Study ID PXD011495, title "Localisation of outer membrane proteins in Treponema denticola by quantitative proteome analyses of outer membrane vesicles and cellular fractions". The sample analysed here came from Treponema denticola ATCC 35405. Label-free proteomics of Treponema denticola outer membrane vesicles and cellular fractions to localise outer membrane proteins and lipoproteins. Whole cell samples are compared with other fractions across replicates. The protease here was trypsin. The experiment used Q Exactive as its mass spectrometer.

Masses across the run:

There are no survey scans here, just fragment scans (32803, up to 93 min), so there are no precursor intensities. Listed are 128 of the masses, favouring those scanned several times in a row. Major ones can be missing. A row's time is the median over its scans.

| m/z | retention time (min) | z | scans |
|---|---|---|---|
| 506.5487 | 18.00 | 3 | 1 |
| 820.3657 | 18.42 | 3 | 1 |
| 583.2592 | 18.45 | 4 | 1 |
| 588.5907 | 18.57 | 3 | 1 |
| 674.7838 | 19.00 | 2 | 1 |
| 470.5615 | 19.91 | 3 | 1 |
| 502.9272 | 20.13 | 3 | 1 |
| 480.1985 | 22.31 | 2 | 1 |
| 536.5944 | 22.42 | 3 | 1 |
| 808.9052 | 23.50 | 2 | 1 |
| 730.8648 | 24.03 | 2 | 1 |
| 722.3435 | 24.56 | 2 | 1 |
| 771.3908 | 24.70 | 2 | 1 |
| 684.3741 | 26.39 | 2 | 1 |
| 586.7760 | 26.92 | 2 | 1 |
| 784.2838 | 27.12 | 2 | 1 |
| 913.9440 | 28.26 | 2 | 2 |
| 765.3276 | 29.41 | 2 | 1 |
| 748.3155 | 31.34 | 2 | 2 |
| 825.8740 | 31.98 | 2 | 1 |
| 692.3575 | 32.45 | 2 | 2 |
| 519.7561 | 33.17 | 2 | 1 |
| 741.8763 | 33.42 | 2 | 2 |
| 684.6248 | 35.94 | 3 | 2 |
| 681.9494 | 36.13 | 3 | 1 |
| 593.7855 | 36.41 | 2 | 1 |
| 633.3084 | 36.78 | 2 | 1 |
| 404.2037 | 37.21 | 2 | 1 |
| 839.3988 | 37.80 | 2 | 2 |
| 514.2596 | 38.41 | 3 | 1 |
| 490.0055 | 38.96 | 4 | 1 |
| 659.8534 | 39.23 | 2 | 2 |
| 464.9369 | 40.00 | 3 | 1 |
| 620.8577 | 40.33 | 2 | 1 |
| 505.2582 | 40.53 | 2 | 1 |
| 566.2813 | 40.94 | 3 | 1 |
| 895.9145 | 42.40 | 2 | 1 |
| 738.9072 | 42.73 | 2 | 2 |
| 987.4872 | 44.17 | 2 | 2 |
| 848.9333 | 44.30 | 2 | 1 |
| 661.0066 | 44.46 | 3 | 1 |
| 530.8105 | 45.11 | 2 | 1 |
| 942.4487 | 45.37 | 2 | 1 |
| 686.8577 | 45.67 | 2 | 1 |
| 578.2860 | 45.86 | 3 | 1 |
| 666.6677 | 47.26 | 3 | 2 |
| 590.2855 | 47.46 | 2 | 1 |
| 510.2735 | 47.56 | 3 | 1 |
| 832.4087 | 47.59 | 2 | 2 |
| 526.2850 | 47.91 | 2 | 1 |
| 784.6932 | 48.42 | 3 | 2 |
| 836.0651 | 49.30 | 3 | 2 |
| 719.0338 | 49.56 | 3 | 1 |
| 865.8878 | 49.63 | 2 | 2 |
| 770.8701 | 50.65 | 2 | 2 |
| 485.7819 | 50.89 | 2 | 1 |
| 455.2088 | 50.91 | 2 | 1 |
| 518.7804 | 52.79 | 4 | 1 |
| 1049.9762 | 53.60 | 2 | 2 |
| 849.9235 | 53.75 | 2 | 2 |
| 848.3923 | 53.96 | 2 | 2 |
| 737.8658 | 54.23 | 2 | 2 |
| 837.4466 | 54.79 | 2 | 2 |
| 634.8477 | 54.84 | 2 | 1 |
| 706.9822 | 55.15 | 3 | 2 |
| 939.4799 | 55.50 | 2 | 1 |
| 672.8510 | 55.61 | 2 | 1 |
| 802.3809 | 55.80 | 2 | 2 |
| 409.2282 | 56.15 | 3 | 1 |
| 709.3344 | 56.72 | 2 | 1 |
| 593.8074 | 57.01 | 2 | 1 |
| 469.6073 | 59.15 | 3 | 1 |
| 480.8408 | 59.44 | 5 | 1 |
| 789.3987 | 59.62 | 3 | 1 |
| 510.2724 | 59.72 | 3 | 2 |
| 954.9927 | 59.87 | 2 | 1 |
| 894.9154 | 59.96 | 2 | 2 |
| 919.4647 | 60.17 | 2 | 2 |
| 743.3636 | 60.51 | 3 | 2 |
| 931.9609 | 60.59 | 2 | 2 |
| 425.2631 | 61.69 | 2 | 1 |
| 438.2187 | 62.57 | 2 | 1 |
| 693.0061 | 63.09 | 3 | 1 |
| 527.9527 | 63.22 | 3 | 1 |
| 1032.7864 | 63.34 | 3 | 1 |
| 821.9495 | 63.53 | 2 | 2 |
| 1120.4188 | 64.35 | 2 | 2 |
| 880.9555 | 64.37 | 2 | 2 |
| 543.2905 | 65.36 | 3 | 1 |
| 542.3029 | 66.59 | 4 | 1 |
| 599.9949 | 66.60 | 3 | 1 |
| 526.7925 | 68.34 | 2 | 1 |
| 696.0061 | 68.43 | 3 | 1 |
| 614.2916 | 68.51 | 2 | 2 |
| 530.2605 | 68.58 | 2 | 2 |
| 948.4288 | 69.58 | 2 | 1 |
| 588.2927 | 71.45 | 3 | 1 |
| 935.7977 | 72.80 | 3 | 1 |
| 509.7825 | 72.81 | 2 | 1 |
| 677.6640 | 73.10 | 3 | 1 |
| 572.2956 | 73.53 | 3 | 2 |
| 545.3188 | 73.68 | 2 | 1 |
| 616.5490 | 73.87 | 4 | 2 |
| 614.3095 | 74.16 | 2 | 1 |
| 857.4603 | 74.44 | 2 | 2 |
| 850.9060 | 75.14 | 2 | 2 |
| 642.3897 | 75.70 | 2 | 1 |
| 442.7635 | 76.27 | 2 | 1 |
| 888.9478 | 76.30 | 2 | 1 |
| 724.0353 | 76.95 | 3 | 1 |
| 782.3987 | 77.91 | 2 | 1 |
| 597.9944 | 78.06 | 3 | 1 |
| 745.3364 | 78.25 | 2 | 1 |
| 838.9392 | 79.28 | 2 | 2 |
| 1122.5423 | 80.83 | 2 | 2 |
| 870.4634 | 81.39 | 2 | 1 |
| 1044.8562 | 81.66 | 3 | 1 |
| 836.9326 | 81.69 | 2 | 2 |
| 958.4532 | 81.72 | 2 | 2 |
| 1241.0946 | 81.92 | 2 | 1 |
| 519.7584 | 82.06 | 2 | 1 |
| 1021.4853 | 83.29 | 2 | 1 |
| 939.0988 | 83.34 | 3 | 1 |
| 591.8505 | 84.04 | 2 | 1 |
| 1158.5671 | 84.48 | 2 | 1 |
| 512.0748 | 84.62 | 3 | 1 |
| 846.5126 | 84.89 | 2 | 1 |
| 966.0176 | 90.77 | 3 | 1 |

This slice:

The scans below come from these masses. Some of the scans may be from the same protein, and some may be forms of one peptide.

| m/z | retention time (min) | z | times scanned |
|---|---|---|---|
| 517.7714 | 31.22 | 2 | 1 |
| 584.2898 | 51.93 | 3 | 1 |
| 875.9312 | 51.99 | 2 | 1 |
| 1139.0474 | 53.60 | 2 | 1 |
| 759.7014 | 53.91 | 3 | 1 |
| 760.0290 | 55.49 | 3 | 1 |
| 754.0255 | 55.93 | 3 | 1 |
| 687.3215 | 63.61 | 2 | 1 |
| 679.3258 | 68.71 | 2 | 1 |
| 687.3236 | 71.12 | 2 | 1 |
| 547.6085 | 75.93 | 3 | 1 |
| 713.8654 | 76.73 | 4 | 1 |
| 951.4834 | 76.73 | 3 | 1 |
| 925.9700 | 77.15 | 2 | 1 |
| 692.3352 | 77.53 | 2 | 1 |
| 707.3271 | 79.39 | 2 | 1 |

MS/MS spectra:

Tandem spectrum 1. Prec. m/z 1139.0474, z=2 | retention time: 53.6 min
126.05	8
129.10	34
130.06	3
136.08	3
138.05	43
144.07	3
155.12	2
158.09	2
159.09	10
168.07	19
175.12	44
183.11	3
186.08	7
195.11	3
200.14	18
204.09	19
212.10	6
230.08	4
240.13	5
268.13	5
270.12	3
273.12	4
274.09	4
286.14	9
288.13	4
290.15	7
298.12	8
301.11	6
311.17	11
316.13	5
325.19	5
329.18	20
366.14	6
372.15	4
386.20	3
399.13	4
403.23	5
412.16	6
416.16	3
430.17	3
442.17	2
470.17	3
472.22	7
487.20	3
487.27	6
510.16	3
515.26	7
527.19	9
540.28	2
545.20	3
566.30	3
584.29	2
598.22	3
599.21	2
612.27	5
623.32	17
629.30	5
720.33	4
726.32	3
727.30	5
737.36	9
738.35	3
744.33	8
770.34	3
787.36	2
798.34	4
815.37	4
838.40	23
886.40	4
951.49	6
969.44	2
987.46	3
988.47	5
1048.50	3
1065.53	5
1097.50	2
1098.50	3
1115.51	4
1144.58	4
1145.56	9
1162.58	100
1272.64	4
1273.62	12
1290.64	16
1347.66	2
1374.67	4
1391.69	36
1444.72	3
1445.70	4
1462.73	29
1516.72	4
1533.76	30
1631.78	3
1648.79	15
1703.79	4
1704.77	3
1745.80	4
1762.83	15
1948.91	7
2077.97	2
Leading candidate: AKEWNDAATQPNITNGYIDR 0.99
Fragment assignments: 175.12 (y1); 290.15 (y2); 403.23 (y3); 566.30 (y4); 623.32 (y5); 737.36 (y6); 838.40 (y7); 951.49 (y8); 1065.53 (y9); 1162.58 (y10); 1290.64 (y11); 1391.69 (y12); 1462.73 (y13); 1533.76 (y14); 1648.79 (y15); 1762.83 (y16); 1948.91 (y17); 2077.97 (y18); 200.14 (b2); 329.18 (b3); 515.26 (b4); 629.30 (b5); 744.33 (b6); 815.37 (b7); 886.40 (b8); 987.46 (b9); 1115.51 (b10); 158.09 (y1-NH3); 273.12 (y2-NH3); 386.20 (y3-NH3); 720.33 (y6-NH3); 1048.50 (y9-NH3); 1144.58 (y10-H2O); 1145.56 (y10-NH3); 1272.64 (y11-H2O); 1273.62 (y11-NH3); 1374.67 (y12-NH3); 1444.72 (y13-H2O); 1445.70 (y13-NH3); 1516.72 (y14-NH3); 1631.78 (y15-NH3); 1745.80 (y16-NH3); 183.11 (b2-NH3); 311.17 (b3-H2O); 612.27 (b5-NH3); 726.32 (b6-H2O); 727.30 (b6-NH3); 798.34 (b7-NH3); 969.44 (b9-H2O); 1097.50 (b10-H2O); 487.27 (a4); 212.10 (int PN); 230.08 (int ND); 288.13 (int EW-CO); 298.12 (int EW-H2O); 316.13 (int EW); 325.19 (int PNI); 372.15 (int NDAA); 416.16 (int WND); 487.20 (int WNDA); 545.20 (int EWND); 136.08 (imm(Y)); 159.09 (imm(W)); 1098.50 (b10-H2O isotope)

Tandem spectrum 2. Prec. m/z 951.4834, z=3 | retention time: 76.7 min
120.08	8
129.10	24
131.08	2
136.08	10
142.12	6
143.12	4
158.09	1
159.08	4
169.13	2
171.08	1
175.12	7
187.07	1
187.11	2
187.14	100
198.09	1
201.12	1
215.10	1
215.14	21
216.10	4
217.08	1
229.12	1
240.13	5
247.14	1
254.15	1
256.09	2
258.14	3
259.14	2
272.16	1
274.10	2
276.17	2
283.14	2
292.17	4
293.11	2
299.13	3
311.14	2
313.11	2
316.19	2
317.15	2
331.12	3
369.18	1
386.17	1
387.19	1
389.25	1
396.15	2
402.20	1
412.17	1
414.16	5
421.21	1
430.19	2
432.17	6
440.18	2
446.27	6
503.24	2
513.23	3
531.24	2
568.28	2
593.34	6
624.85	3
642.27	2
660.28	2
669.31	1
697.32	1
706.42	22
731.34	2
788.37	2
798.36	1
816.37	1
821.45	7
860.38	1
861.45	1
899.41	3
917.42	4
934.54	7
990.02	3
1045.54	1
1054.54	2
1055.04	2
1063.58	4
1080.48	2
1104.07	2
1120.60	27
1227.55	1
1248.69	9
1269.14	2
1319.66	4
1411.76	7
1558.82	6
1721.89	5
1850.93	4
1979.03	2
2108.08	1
Leading candidate: TITGGTDVEKEYFYKGELDLFGLTR 0.99
Fragment assignments: 175.12 (y1); 276.17 (y2); 389.25 (y3); 446.27 (y4); 593.34 (y5); 706.42 (y6); 821.45 (y7); 934.54 (y8); 1063.58 (y9); 1120.60 (y10); 1248.69 (y11); 624.85 (y11++); 1411.76 (y12); 1558.82 (y13); 1721.89 (y14); 861.45 (y14++); 1850.93 (y15); 1979.03 (y16); 990.02 (y16++); 2108.08 (y17); 1054.54 (y17++); 1104.07 (y18++); 1269.14 (y22++); 1319.66 (y23++); 215.14 (b2); 316.19 (b3); 158.09 (y1-NH3); 259.14 (y2-NH3); 1045.54 (y17-H2O++); 187.14 (a2); 131.08 (int TG-CO); 159.08 (int TG); 187.07 (int GE); 187.11 (int DV-CO); 198.09 (int TGG-H2O); 201.12 (int VE-CO); 215.10 (int DV); 216.10 (int TGG); 217.08 (int TD); 229.12 (int VE); 240.13 (int EK-H2O); 254.15 (int ITG-H2O); 256.09 (int GTD-H2O); 258.14 (int EK); 272.16 (int ITG); 274.10 (int GTD); 283.14 (int YF-CO); 292.17 (int YK); 293.11 (int EY); 311.14 (int YF); 317.15 (int TGGT); 331.12 (int GGTD); 369.18 (int EKE-H2O); 387.19 (int EKE); 421.21 (int KEY); 440.18 (int EYF); 568.28 (int KEYF); 120.08 (imm(F)); 136.08 (imm(Y)); 1055.04 (y17++ isotope)

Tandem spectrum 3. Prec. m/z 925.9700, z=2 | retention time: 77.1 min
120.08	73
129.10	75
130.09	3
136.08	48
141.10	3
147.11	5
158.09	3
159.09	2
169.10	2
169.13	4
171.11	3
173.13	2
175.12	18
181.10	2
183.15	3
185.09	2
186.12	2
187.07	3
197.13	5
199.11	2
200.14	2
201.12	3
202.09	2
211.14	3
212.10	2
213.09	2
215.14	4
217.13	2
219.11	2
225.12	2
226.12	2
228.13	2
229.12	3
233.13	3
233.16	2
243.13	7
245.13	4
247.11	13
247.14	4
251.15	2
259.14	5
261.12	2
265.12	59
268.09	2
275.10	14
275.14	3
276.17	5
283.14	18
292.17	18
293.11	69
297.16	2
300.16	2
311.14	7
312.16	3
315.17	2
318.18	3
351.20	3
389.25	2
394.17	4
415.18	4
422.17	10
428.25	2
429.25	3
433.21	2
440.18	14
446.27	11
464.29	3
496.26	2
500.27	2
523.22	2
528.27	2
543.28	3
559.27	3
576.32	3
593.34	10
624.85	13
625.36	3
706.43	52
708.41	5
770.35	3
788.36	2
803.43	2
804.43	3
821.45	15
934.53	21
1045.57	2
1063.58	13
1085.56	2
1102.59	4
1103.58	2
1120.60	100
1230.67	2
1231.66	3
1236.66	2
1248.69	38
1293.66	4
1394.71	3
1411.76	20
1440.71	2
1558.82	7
Compared with scan 2, this peptide measures about 1001.50 Da lighter. The peaks in common include that scan's y7, y8, y9, y10, y11, y11++, y12 and y13.
Leading candidate: EYFYKGELDLFGLTR 0.99
Fragment assignments: 175.12 (y1); 276.17 (y2); 389.25 (y3); 446.27 (y4); 593.34 (y5); 706.43 (y6); 821.45 (y7); 934.53 (y8); 1063.58 (y9); 1120.60 (y10); 1248.69 (y11); 624.85 (y11++); 1411.76 (y12); 1558.82 (y13); 293.11 (b2); 440.18 (b3); 788.36 (b6); 158.09 (y1-NH3); 259.14 (y2-NH3); 429.25 (y4-NH3); 576.32 (y5-NH3); 804.43 (y7-NH3); 1045.57 (y9-H2O); 1102.59 (y10-H2O); 1103.58 (y10-NH3); 1230.67 (y11-H2O); 1231.66 (y11-NH3); 275.10 (b2-H2O); 422.17 (b3-H2O); 770.35 (b6-H2O); 265.12 (a2); 171.11 (int GL); 186.12 (int KG); 187.07 (int GE); 197.13 (int LT-H2O); 201.12 (int LD-CO); 215.14 (int LT); 225.12 (int EL-H2O); 229.12 (int LD); 243.13 (int EL); 283.14 (int YF-CO); 292.17 (int YK); 297.16 (int KGE-H2O); 300.16 (int GEL); 311.14 (int YF); 315.17 (int KGE); 318.18 (int LFG); 415.18 (int GELD); 428.25 (int KGEL); 433.21 (int DLFG); 496.26 (int FYKG); 120.08 (imm(F)); 136.08 (imm(Y))

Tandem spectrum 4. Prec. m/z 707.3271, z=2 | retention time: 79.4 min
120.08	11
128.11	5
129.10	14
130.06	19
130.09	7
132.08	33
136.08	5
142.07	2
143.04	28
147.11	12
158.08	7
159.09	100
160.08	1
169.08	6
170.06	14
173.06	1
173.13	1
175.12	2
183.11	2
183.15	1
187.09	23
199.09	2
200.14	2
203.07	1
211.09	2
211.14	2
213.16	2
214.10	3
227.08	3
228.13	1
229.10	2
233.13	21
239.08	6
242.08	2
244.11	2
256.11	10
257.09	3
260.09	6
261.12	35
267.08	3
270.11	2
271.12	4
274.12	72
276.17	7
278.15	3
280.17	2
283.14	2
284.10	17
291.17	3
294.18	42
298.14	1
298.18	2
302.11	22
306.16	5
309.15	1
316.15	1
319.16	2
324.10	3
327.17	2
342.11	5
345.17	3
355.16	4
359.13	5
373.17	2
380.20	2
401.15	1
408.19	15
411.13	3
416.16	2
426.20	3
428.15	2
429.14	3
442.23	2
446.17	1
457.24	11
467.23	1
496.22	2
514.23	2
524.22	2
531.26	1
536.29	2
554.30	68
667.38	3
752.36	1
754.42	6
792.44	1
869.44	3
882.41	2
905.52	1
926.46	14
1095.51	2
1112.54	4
Leading candidate: DWWGDSLPYFK 0.95
Fragment assignments: 147.11 (y1); 294.18 (y2); 457.24 (y3); 554.30 (y4); 667.38 (y5); 754.42 (y6); 869.44 (y7); 926.46 (y8); 1112.54 (y9); 302.11 (b2); 129.10 (y1-H2O); 130.09 (y1-NH3); 276.17 (y2-H2O); 536.29 (y4-H2O); 1095.51 (y9-NH3); 284.10 (b2-H2O); 274.12 (a2); 173.06 (int GD); 183.15 (int LP-CO); 203.07 (int DS); 211.14 (int LP); 233.13 (int PY-CO); 242.08 (int GDS-H2O); 244.11 (int WG); 260.09 (int GDS); 261.12 (int PY); 280.17 (int SLP-H2O); 298.14 (int DSL-H2O); 298.18 (int SLP); 316.15 (int DSL); 359.13 (int WGD); 373.17 (int GDSL); 408.19 (int PYF); 446.17 (int WGDS); 120.08 (imm(F)); 136.08 (imm(Y)); 159.09 (imm(W))

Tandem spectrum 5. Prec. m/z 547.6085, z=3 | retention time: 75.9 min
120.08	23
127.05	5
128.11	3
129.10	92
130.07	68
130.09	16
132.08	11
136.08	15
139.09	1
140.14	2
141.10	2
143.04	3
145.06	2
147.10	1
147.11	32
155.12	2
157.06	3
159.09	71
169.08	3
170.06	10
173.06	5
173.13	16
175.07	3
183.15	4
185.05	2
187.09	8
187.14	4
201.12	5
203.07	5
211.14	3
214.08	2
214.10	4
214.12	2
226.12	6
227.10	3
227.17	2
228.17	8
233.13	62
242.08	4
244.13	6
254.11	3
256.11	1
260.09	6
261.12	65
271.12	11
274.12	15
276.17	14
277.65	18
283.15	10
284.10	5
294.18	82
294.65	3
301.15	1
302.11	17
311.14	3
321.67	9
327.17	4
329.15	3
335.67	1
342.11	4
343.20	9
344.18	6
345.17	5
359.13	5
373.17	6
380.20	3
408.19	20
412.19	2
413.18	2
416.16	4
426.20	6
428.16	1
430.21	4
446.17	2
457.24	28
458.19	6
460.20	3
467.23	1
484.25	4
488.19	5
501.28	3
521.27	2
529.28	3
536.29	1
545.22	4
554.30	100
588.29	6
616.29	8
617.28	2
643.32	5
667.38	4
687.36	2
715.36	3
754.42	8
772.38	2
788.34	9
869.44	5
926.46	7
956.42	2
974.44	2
Compared with scan 4, the neutral mass is about 227.16 Da heavier. The peaks in common include scan 4's y1, y2, y3, y4, y5, y6, y7 and y8. Shifted by that mass: that scan's b2 to 529.28 (b4 here).
Leading candidate: VKDWWGDSLPYFK 0.99
Fragment assignments: 147.11 (y1); 294.18 (y2); 457.24 (y3); 554.30 (y4); 277.65 (y4++); 667.38 (y5); 754.42 (y6); 869.44 (y7); 926.46 (y8); 228.17 (b2); 343.20 (b3); 529.28 (b4); 715.36 (b5); 772.38 (b6); 974.44 (b8); 129.10 (y1-H2O); 130.09 (y1-NH3); 276.17 (y2-H2O); 536.29 (y4-H2O); 211.14 (b2-NH3); 956.42 (b8-H2O); 501.28 (a4); 687.36 (a5); 145.06 (int GD-CO); 173.06 (int GD); 173.13 (int SL-CO); 175.07 (int DS-CO); 185.05 (int DS-H2O); 201.12 (int SL); 203.07 (int DS); 233.13 (int PY-CO); 242.08 (int GDS-H2O); 244.13 (int KD); 260.09 (int GDS); 261.12 (int PY); 274.12 (int DW-CO); 283.15 (int YF-CO); 302.11 (int DW); 311.14 (int YF); 345.17 (int WW-CO); 359.13 (int WGD); 373.17 (int WW); 408.19 (int PYF); 430.21 (int KDW); 446.17 (int WGDS); 488.19 (int DWW); 616.29 (int KDWW); 120.08 (imm(F)); 136.08 (imm(Y)); 159.09 (imm(W))

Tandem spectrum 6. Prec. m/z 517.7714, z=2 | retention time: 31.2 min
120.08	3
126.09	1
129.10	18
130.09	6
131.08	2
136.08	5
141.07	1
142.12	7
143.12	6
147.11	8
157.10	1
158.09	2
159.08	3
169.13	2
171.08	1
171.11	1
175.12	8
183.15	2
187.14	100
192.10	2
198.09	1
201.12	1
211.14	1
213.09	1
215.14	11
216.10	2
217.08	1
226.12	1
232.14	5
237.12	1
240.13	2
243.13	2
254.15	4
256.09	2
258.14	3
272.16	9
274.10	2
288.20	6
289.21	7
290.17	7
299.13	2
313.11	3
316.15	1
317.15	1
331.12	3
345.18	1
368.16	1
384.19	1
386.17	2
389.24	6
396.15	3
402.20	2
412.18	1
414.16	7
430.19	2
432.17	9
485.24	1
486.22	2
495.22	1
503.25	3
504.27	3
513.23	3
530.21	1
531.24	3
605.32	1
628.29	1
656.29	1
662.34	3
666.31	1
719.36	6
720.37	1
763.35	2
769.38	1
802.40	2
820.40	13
Leading candidate: TITGGTDVE(+14.02)K 0.90
Fragment assignments: 147.11 (y1); 290.17 (y2); 389.24 (y3); 504.27 (y4); 605.32 (y5); 662.34 (y6); 719.36 (y7); 820.40 (y8); 215.14 (b2); 129.10 (y1-H2O); 130.09 (y1-NH3); 272.16 (y2-H2O); 802.40 (y8-H2O); 628.29 (b7-H2O); 187.14 (a2); 131.08 (int TG-CO); 141.07 (int TG-H2O); 159.08 (int TG); 198.09 (int TGG-H2O); 216.10 (int TGG); 217.08 (int TD); 243.13 (int VE(+14.02)); 256.09 (int GTD-H2O); 274.10 (int GTD); 316.15 (int TDV); 317.15 (int TGGT); 331.12 (int GGTD)

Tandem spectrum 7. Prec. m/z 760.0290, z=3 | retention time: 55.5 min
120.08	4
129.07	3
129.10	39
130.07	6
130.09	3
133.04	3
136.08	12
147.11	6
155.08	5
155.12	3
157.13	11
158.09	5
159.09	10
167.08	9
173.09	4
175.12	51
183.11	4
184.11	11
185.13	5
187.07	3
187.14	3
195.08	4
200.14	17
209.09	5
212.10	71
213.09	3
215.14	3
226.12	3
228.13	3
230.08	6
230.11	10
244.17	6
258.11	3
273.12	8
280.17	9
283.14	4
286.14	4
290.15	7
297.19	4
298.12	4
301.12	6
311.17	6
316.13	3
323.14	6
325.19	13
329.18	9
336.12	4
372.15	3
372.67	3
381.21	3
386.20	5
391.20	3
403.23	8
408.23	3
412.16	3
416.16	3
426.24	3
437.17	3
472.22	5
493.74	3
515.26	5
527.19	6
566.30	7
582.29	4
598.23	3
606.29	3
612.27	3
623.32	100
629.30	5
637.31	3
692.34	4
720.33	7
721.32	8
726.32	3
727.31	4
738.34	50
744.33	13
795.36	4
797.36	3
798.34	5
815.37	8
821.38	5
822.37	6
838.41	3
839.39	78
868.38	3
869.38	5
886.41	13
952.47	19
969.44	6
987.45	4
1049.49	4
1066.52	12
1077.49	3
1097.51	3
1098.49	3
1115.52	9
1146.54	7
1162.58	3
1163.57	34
Relative to scan 1, this peptide measures about 0.98 Da heavier. Shared peaks include scan 1's b8, b9, b10, y1, y2, y3, y4 and y5. Moved by the same mass: scan 1's y6 to 738.34, y7 to 839.39, y8 to 952.47, y9 to 1066.52, y10 to 1163.57.
Leading candidate: AKEWNDAATQPNITN(+0.98)GYIDR 0.98
Fragment assignments: 175.12 (y1); 290.15 (y2); 403.23 (y3); 566.30 (y4); 623.32 (y5); 738.34 (y6); 839.39 (y7); 952.47 (y8); 1066.52 (y9); 1163.57 (y10); 582.29 (y10++); 200.14 (b2); 329.18 (b3); 515.26 (b4); 629.30 (b5); 744.33 (b6); 372.67 (b6++); 815.37 (b7); 886.41 (b8); 987.45 (b9); 1115.52 (b10); 158.09 (y1-NH3); 273.12 (y2-NH3); 386.20 (y3-NH3); 606.29 (y5-NH3); 720.33 (y6-H2O); 721.32 (y6-NH3); 821.38 (y7-H2O); 822.37 (y7-NH3); 1049.49 (y9-NH3); 1146.54 (y10-NH3); 637.31 (y11-H2O++); 183.11 (b2-NH3); 311.17 (b3-H2O); 726.32 (b6-H2O); 727.31 (b6-NH3); 797.36 (b7-H2O); 798.34 (b7-NH3); 869.38 (b8-NH3); 969.44 (b9-H2O); 1098.49 (b10-NH3); 155.08 (int AT-H2O); 173.09 (int AT); 184.11 (int PN-CO); 187.07 (int DA); 187.14 (int IT-CO); 212.10 (int PN); 215.14 (int IT); 226.12 (int QP); 228.13 (int NI); 230.08 (int ND); 230.11 (int TQ); 258.11 (int DAA); 298.12 (int EW-H2O); 301.12 (int NDA); 316.13 (int EW); 325.19 (int PNI); 336.12 (int N(+0.98)GY); 372.15 (int NDAA); 416.16 (int WND); 437.17 (int TN(+0.98)GY); 136.08 (imm(Y)); 159.09 (imm(W))

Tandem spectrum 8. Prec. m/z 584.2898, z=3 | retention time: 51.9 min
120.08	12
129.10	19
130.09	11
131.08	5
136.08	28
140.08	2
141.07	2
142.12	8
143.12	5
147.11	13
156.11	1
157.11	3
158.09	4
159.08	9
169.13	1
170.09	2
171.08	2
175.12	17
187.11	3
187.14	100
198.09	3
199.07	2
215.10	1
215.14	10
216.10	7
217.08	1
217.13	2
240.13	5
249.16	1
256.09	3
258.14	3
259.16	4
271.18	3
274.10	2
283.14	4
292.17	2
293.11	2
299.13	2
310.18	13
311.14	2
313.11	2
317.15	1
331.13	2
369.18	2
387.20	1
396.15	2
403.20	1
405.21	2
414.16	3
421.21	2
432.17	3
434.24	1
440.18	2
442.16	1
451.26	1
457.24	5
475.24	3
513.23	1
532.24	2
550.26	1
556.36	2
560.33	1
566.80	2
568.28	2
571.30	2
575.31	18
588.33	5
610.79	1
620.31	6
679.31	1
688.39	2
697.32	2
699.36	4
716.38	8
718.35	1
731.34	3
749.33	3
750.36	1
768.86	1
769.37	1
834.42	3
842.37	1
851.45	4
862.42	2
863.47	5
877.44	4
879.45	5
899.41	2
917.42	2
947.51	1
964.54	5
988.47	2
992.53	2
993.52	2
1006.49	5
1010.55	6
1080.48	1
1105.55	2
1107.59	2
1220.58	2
Compared with scan 2, the neutral mass is about 1101.58 Da lighter. Shared peaks include that scan's b2. Moved by the same mass: scan 2's y11 to 147.11 (y1 here), y12 to 310.18 (y2 here), y13 to 457.24 (y3 here), y14 to 620.31 (y4 here), y16 to 877.44 (y6 here).
Leading candidate: TITGGTDVEKEYFYK 0.99
Fragment assignments: 147.11 (y1); 310.18 (y2); 457.24 (y3); 620.31 (y4); 877.44 (y6); 1006.49 (y7); 1105.55 (y8); 1220.58 (y9); 610.79 (y9++); 718.35 (y12++); 768.86 (y13++); 215.14 (b2); 129.10 (y1-H2O); 130.09 (y1-NH3); 292.17 (y2-H2O); 731.34 (y5-H2O); 988.47 (y7-H2O); 187.14 (a2); 131.08 (int TG-CO); 141.07 (int TG-H2O); 159.08 (int TG); 198.09 (int TGG-H2O); 199.07 (int TD-H2O); 215.10 (int DV); 216.10 (int TGG); 217.08 (int TD); 240.13 (int EK-H2O); 256.09 (int GTD-H2O); 258.14 (int EK); 274.10 (int GTD); 283.14 (int YF-CO); 293.11 (int EY); 311.14 (int YF); 317.15 (int TGGT); 331.13 (int GGTD); 403.20 (int KEY-H2O); 421.21 (int KEY); 440.18 (int EYF); 568.28 (int KEYF); 120.08 (imm(F)); 136.08 (imm(Y)); 769.37 (y13++ isotope)

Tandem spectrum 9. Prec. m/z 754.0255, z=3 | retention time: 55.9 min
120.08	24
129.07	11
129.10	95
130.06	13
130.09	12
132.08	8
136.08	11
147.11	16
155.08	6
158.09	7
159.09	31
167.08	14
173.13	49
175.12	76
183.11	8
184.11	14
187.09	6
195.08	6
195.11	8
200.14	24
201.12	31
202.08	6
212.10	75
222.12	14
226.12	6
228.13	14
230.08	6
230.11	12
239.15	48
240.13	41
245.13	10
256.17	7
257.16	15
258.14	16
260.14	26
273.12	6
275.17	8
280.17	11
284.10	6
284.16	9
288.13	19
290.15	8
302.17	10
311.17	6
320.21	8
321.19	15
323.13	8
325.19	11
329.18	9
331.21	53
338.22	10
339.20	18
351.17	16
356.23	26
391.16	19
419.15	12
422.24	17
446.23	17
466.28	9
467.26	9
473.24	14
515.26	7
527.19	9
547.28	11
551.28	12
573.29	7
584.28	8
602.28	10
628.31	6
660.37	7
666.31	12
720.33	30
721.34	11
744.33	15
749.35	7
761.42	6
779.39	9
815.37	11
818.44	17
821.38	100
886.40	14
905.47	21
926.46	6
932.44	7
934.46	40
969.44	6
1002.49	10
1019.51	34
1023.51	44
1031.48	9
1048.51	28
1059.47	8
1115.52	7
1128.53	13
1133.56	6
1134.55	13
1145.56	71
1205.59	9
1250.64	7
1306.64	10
Compared with scan 1, the neutral mass is about 17.03 Da lighter. Recurring here: that scan's b3, b4, b6, b7, b8, b10, y1 and y2. Moved by the same mass: scan 1's y6 to 720.33, y7 to 821.38, y8 to 934.46, y9 to 1048.51, y10 to 1145.56.
Leading candidate: AKEWNDAATQPNITN(-17.03)GYIDR 0.70
Fragment assignments: 175.12 (y1); 290.15 (y2); 720.33 (y6); 821.38 (y7); 934.46 (y8); 1048.51 (y9); 1145.56 (y10); 573.29 (y10++); 200.14 (b2); 329.18 (b3); 515.26 (b4); 744.33 (b6); 815.37 (b7); 886.40 (b8); 1115.52 (b10); 158.09 (y1-NH3); 273.12 (y2-NH3); 1031.48 (y9-NH3); 1128.53 (y10-NH3); 628.31 (y11-H2O++); 183.11 (b2-NH3); 311.17 (b3-H2O); 969.44 (b9-H2O); 325.19 (int PNI); 419.15 (int TN(-17.03)GY); 136.08 (imm(Y)); 159.09 (imm(W))

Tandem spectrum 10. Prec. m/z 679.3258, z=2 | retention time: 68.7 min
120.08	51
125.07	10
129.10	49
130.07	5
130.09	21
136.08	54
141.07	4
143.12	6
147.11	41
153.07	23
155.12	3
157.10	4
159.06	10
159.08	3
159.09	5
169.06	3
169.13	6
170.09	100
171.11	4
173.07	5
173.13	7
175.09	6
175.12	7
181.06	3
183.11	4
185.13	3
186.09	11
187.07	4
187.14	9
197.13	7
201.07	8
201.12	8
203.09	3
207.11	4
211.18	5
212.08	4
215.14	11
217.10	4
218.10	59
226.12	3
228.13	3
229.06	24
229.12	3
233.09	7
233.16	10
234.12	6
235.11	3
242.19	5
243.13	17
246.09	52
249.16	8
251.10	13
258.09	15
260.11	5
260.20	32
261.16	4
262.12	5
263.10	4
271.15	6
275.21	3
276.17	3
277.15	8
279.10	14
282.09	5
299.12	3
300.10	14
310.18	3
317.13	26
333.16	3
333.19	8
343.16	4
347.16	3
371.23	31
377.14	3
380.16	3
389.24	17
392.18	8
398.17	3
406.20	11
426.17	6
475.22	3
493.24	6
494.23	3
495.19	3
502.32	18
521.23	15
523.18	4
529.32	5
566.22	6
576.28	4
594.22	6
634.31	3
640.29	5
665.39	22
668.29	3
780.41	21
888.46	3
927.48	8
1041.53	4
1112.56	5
Leading candidate: NMANFDYIEIK 0.99
Fragment assignments: 147.11 (y1); 260.20 (y2); 389.24 (y3); 502.32 (y4); 665.39 (y5); 780.41 (y6); 927.48 (y7); 1041.53 (y8); 1112.56 (y9); 246.09 (b2); 317.13 (b3); 129.10 (y1-H2O); 130.09 (y1-NH3); 242.19 (y2-H2O); 371.23 (y3-H2O); 229.06 (b2-NH3); 299.12 (b3-H2O); 300.10 (b3-NH3); 218.10 (a2); 175.09 (int MA-CO); 186.09 (int AN); 203.09 (int MA); 215.14 (int IE-CO); 234.12 (int NF-CO); 235.11 (int FD-CO); 243.13 (int IE); 249.16 (int YI-CO); 251.10 (int DY-CO); 262.12 (int NF); 263.10 (int FD); 277.15 (int YI); 279.10 (int DY); 333.16 (int ANF); 377.14 (int NFD); 392.18 (int DYI); 406.20 (int YIE); 426.17 (int FDY); 521.23 (int DYIE); 120.08 (imm(F)); 136.08 (imm(Y))

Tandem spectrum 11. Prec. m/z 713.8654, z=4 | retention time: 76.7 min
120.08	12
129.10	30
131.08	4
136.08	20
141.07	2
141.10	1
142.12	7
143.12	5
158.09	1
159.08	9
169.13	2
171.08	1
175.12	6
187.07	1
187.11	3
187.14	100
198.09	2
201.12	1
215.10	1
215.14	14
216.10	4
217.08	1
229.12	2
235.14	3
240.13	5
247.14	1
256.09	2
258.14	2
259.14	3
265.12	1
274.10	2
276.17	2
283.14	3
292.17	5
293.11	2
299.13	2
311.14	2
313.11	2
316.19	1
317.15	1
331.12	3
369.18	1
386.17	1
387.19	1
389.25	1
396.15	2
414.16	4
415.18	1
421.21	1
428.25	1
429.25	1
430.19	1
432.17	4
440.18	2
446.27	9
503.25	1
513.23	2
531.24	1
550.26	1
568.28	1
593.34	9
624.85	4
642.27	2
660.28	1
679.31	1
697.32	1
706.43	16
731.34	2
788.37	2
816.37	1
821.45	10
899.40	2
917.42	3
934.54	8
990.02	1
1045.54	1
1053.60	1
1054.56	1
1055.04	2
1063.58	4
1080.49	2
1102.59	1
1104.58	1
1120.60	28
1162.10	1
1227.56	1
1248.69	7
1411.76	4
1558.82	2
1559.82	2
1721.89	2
Same neutral mass as scan 2, in a different charge state and at about the same time. The peaks in common include scan 2's y9, y10, y11, y11++, y12, y13, y14 and y16++.
Leading candidate: TITGGTDVEKEYFYKGELDLFGLTR 0.99
Fragment assignments: 175.12 (y1); 276.17 (y2); 389.25 (y3); 446.27 (y4); 593.34 (y5); 706.43 (y6); 821.45 (y7); 934.54 (y8); 1063.58 (y9); 1120.60 (y10); 1248.69 (y11); 624.85 (y11++); 1411.76 (y12); 1558.82 (y13); 1721.89 (y14); 990.02 (y16++); 215.14 (b2); 316.19 (b3); 158.09 (y1-NH3); 259.14 (y2-NH3); 429.25 (y4-NH3); 1102.59 (y10-H2O); 187.14 (a2); 131.08 (int TG-CO); 141.07 (int TG-H2O); 159.08 (int TG); 187.07 (int GE); 198.09 (int TGG-H2O); 201.12 (int VE-CO); 215.10 (int DV); 216.10 (int TGG); 217.08 (int TD); 229.12 (int VE); 240.13 (int EK-H2O); 256.09 (int GTD-H2O); 258.14 (int EK); 265.12 (int EY-CO); 274.10 (int GTD); 283.14 (int YF-CO); 292.17 (int YK); 293.11 (int EY); 311.14 (int YF); 317.15 (int TGGT); 331.12 (int GGTD); 415.18 (int GELD); 421.21 (int KEY); 428.25 (int KGEL); 440.18 (int EYF); 568.28 (int KEYF); 120.08 (imm(F)); 136.08 (imm(Y)); 1559.82 (y13 isotope)

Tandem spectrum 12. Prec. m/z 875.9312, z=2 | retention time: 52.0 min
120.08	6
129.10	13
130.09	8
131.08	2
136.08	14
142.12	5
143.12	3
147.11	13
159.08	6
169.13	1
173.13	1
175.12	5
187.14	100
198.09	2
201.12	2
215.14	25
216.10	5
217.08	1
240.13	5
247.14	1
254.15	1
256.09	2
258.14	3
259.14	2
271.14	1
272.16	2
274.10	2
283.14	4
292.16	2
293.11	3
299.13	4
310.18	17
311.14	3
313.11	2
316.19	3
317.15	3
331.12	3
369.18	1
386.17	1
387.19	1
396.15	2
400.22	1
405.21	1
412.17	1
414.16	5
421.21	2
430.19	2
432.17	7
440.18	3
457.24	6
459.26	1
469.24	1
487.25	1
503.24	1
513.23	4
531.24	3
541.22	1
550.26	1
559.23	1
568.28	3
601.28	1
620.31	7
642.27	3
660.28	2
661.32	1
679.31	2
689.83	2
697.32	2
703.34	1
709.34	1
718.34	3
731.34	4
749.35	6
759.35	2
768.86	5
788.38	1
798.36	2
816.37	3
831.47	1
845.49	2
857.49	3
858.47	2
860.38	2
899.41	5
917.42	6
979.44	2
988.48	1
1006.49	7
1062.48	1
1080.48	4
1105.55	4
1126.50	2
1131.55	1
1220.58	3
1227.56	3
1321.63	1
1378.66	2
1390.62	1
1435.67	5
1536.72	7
The same neutral mass as scan 8, at another charge and at about the same time. The peaks in common include scan 8's y2, y3, y4, y7, y8, y9, y12++ and y13++.
Leading candidate: TITGGTDVEKEYFYK 0.99
Fragment assignments: 147.11 (y1); 310.18 (y2); 457.24 (y3); 620.31 (y4); 749.35 (y5); 1006.49 (y7); 1105.55 (y8); 1220.58 (y9); 1321.63 (y10); 661.32 (y10++); 1378.66 (y11); 689.83 (y11++); 1435.67 (y12); 718.34 (y12++); 1536.72 (y13); 768.86 (y13++); 215.14 (b2); 316.19 (b3); 1131.55 (b11); 129.10 (y1-H2O); 130.09 (y1-NH3); 292.16 (y2-H2O); 731.34 (y5-H2O); 988.48 (y7-H2O); 709.34 (y12-H2O++); 187.14 (a2); 131.08 (int TG-CO); 159.08 (int TG); 198.09 (int TGG-H2O); 216.10 (int TGG); 217.08 (int TD); 240.13 (int EK-H2O); 254.15 (int ITG-H2O); 256.09 (int GTD-H2O); 258.14 (int EK); 272.16 (int ITG); 274.10 (int GTD); 283.14 (int YF-CO); 293.11 (int EY); 311.14 (int YF); 317.15 (int TGGT); 331.12 (int GGTD); 369.18 (int EKE-H2O); 387.19 (int EKE); 421.21 (int KEY); 440.18 (int EYF); 568.28 (int KEYF); 120.08 (imm(F)); 136.08 (imm(Y))

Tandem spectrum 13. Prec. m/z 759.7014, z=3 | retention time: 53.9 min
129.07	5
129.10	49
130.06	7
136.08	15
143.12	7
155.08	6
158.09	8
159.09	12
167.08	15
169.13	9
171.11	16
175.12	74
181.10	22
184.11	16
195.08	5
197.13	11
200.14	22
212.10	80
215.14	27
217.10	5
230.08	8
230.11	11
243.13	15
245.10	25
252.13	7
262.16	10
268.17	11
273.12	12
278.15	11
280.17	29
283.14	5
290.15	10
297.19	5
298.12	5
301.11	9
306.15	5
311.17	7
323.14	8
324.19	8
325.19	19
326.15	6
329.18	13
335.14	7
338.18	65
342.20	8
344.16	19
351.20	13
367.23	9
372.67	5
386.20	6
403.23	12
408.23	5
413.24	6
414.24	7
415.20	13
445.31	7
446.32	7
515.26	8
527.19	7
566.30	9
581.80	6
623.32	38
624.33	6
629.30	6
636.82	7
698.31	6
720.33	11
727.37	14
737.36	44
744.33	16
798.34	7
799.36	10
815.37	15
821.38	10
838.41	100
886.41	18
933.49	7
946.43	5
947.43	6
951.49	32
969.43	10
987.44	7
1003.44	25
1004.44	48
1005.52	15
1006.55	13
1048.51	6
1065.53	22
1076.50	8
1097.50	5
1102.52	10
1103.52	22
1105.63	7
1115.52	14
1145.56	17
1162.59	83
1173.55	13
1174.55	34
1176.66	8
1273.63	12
The same neutral mass as scan 1, in a different charge state and at about the same time. Shared peaks include scan 1's y3, y4, y5, y6, y7, y8, y9 and y10.
Leading candidate: AKEWNDAATQPNITNGYIDR 0.99
Fragment assignments: 175.12 (y1); 290.15 (y2); 403.23 (y3); 566.30 (y4); 623.32 (y5); 737.36 (y6); 838.41 (y7); 951.49 (y8); 1065.53 (y9); 1162.59 (y10); 581.80 (y10++); 200.14 (b2); 329.18 (b3); 515.26 (b4); 629.30 (b5); 744.33 (b6); 372.67 (b6++); 815.37 (b7); 886.41 (b8); 987.44 (b9); 1115.52 (b10); 158.09 (y1-NH3); 273.12 (y2-NH3); 386.20 (y3-NH3); 720.33 (y6-NH3); 821.38 (y7-NH3); 1048.51 (y9-NH3); 1145.56 (y10-NH3); 1273.63 (y11-NH3); 636.82 (y11-H2O++); 311.17 (b3-H2O); 798.34 (b7-NH3); 969.43 (b9-H2O); 1097.50 (b10-H2O); 184.11 (int PN-CO); 197.13 (int IT-H2O); 212.10 (int PN); 215.14 (int IT); 230.08 (int ND); 230.11 (int TQ); 301.11 (int NDA); 325.19 (int PNI); 335.14 (int NGY); 136.08 (imm(Y)); 159.09 (imm(W))
Probable co-eluting peptide: M(+15.99)PVAVGFTTGSDYR (2+, m/z 758.86): 245.10 (b2); 338.18 (y2); 344.16 (b3); 415.20 (b4); 698.31 (y6); 799.36 (y7); 946.43 (y8); 1003.44 (y9); 1102.52 (y10); 1173.55 (y11)

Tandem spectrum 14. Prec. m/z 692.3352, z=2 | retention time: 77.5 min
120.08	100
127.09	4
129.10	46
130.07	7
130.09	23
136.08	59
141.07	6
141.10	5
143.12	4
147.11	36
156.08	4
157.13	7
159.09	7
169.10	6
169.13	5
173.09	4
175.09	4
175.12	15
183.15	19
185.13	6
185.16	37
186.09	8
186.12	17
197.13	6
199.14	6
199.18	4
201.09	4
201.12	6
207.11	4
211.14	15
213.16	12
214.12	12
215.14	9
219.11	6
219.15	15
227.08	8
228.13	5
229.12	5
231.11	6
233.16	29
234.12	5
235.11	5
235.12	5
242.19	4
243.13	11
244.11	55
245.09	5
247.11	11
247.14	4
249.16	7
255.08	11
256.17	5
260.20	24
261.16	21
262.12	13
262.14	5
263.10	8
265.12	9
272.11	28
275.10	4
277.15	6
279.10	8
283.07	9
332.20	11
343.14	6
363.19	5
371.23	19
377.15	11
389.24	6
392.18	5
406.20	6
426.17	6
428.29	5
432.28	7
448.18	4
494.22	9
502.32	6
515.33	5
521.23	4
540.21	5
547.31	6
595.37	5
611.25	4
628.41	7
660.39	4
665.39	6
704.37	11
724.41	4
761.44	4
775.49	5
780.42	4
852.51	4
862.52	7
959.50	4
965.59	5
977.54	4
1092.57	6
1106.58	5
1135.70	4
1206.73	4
Compared with scan 10, this peptide measures about 26.02 Da heavier. Shared peaks include that scan's y1, y2, y3, y4, y5 and y6. Moved by the same mass: scan 10's b2 to 272.11, b3 to 343.14.
Leading candidate: (+26.02)-NMANFDYIEIK 0.90
Fragment assignments: 147.11 (y1); 260.20 (y2); 389.24 (y3); 502.32 (y4); 665.39 (y5); 780.42 (y6); 141.07 (b1); 272.11 (b2); 343.14 (b3); 129.10 (y1-H2O); 130.09 (y1-NH3); 242.19 (y2-H2O); 371.23 (y3-H2O); 255.08 (b2-NH3); 244.11 (a2); 377.15 (int NFD); 392.18 (int DYI); 406.20 (int YIE); 426.17 (int FDY); 448.18 (int ANFD); 521.23 (int DYIE); 540.21 (int NFDY); 120.08 (imm(F)); 136.08 (imm(Y))

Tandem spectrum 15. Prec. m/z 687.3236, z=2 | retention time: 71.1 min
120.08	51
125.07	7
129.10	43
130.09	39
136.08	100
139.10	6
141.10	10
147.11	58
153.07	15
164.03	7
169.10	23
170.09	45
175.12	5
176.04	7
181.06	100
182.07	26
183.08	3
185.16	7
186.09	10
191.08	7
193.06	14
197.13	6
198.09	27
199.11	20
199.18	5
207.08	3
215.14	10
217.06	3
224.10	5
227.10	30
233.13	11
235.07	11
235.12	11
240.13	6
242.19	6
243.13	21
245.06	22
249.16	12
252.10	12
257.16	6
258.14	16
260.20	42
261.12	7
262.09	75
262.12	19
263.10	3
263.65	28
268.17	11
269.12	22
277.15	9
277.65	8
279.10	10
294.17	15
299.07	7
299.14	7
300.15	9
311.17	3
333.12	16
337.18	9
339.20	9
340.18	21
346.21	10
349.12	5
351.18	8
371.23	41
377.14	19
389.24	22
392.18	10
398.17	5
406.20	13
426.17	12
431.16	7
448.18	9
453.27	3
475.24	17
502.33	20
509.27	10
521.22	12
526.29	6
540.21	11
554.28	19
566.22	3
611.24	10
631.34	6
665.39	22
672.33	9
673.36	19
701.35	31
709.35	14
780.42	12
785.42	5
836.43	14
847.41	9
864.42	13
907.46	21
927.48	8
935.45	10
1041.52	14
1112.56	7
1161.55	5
Relative to scan 10, this peptide measures about 16.00 Da heavier. Recurring here: that scan's y2, y3, y4, y5, y6, y7, y8 and y9. Shifted by that mass: scan 10's b2 to 262.09, b3 to 333.12.
Leading candidate: NM(+15.99)ANFDYIEIK 0.99
Fragment assignments: 147.11 (y1); 260.20 (y2); 389.24 (y3); 502.33 (y4); 665.39 (y5); 780.42 (y6); 927.48 (y7); 1041.52 (y8); 1112.56 (y9); 262.09 (b2); 333.12 (b3); 129.10 (y1-H2O); 130.09 (y1-NH3); 242.19 (y2-H2O); 371.23 (y3-H2O); 198.09 (b2-CH4SO); 245.06 (b2-NH3); 269.12 (b3-CH4SO); 377.14 (int NFD); 392.18 (int DYI); 406.20 (int YIE); 426.17 (int FDY); 448.18 (int ANFD); 521.22 (int DYIE); 540.21 (int NFDY); 120.08 (imm(F)); 136.08 (imm(Y))
Probable co-eluting peptide: RHPYFYAPELLYYAQK (3+, m/z 687.02): 294.17 (b2); 346.21 (y3); 509.27 (y4); 554.28 (b4); 672.33 (y5); 701.35 (b5); 785.42 (y6); 864.42 (b6); 935.45 (b7); 1161.55 (b9)

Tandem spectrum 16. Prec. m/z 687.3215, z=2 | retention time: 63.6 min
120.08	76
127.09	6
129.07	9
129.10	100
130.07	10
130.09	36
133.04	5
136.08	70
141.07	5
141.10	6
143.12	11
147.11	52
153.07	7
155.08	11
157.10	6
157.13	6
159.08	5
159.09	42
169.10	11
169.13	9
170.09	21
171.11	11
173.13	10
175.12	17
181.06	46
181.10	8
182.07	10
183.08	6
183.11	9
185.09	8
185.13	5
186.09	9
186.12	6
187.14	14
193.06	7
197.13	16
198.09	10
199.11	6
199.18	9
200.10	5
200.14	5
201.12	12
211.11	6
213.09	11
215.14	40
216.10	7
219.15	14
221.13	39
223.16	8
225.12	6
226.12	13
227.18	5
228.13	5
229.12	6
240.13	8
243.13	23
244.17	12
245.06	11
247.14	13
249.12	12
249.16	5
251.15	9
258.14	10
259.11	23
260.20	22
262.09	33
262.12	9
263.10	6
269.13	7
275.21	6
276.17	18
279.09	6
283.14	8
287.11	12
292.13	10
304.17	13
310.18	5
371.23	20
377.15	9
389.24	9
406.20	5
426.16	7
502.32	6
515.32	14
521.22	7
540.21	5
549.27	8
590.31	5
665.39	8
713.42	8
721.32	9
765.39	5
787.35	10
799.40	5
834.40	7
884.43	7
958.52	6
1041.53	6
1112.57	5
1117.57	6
The same precursor as scan 15, but 8 min earlier. The peaks in common include scan 15's b2, y1, y2, y3, y4, y5, y8 and y9.
Leading candidate: NM(+15.99)ANFDYIEIK 0.99
Fragment assignments: 147.11 (y1); 260.20 (y2); 389.24 (y3); 502.32 (y4); 665.39 (y5); 1041.53 (y8); 1112.57 (y9); 262.09 (b2); 129.10 (y1-H2O); 130.09 (y1-NH3); 371.23 (y3-H2O); 198.09 (b2-CH4SO); 245.06 (b2-NH3); 269.13 (b3-CH4SO); 377.15 (int NFD); 406.20 (int YIE); 521.22 (int DYIE); 540.21 (int NFDY); 120.08 (imm(F)); 136.08 (imm(Y))
Probable co-eluting peptide: VFGISSAPTPAISK (2+, m/z 687.89): 247.14 (b2); 304.17 (b3); 515.32 (y5); 713.42 (y7); 958.52 (y10)

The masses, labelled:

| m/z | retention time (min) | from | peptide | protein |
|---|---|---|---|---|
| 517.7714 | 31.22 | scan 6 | TITGGTDVE(+14.02)K | Oligopeptide/dipeptide ABC transporter, periplasmic peptide-binding protein, putative (Q73P15) |
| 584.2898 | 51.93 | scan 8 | TITGGTDVEKEYFYK | Oligopeptide/dipeptide ABC transporter, periplasmic peptide-binding protein, putative (Q73P15) |
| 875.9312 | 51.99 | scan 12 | TITGGTDVEKEYFYK | Oligopeptide/dipeptide ABC transporter, periplasmic peptide-binding protein, putative (Q73P15) |
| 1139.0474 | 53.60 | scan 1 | AKEWNDAATQPNITNGYIDR | Oligopeptide/dipeptide ABC transporter, periplasmic peptide-binding protein, putative (Q73P15) |
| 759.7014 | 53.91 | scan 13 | AKEWNDAATQPNITNGYIDR | Oligopeptide/dipeptide ABC transporter, periplasmic peptide-binding protein, putative (Q73P15) |
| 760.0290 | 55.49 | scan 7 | AKEWNDAATQPNITN(+0.98)GYIDR | Oligopeptide/dipeptide ABC transporter, periplasmic peptide-binding protein, putative (Q73P15) |
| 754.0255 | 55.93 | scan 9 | AKEWNDAATQPNITN(-17.03)GYIDR (uncertain) | Oligopeptide/dipeptide ABC transporter, periplasmic peptide-binding protein, putative (Q73P15), if the peptide is right |
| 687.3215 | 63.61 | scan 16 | NM(+15.99)ANFDYIEIK | Oligopeptide/dipeptide ABC transporter, periplasmic peptide-binding protein, putative (Q73P15) |
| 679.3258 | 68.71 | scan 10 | NMANFDYIEIK | Oligopeptide/dipeptide ABC transporter, periplasmic peptide-binding protein, putative (Q73P15) |
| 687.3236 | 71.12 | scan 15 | NM(+15.99)ANFDYIEIK | Oligopeptide/dipeptide ABC transporter, periplasmic peptide-binding protein, putative (Q73P15) |
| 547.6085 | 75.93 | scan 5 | VKDWWGDSLPYFK | Oligopeptide/dipeptide ABC transporter, periplasmic peptide-binding protein, putative (Q73P15) |
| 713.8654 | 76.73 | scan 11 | TITGGTDVEKEYFYKGELDLFGLTR | Oligopeptide/dipeptide ABC transporter, periplasmic peptide-binding protein, putative (Q73P15) |
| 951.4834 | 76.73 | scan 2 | TITGGTDVEKEYFYKGELDLFGLTR | Oligopeptide/dipeptide ABC transporter, periplasmic peptide-binding protein, putative (Q73P15) |
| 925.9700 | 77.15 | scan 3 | EYFYKGELDLFGLTR | Oligopeptide/dipeptide ABC transporter, periplasmic peptide-binding protein, putative (Q73P15) |
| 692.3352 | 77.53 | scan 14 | (+26.02)-NMANFDYIEIK | Oligopeptide/dipeptide ABC transporter, periplasmic peptide-binding protein, putative (Q73P15) |
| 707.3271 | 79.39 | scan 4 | DWWGDSLPYFK | Oligopeptide/dipeptide ABC transporter, periplasmic peptide-binding protein, putative (Q73P15) |

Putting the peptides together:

- Scans 1, 2, 3, 4, 5, 6, 7, 8, 10, 11, 12, 13, 14, 15 and 16: 8 peptides of Oligopeptide/dipeptide ABC transporter, periplasmic peptide-binding protein, putative (TDE_0985, Q73P15). These scans cover residues 275-343 of its 645 residues. Scan 9 may belong here too.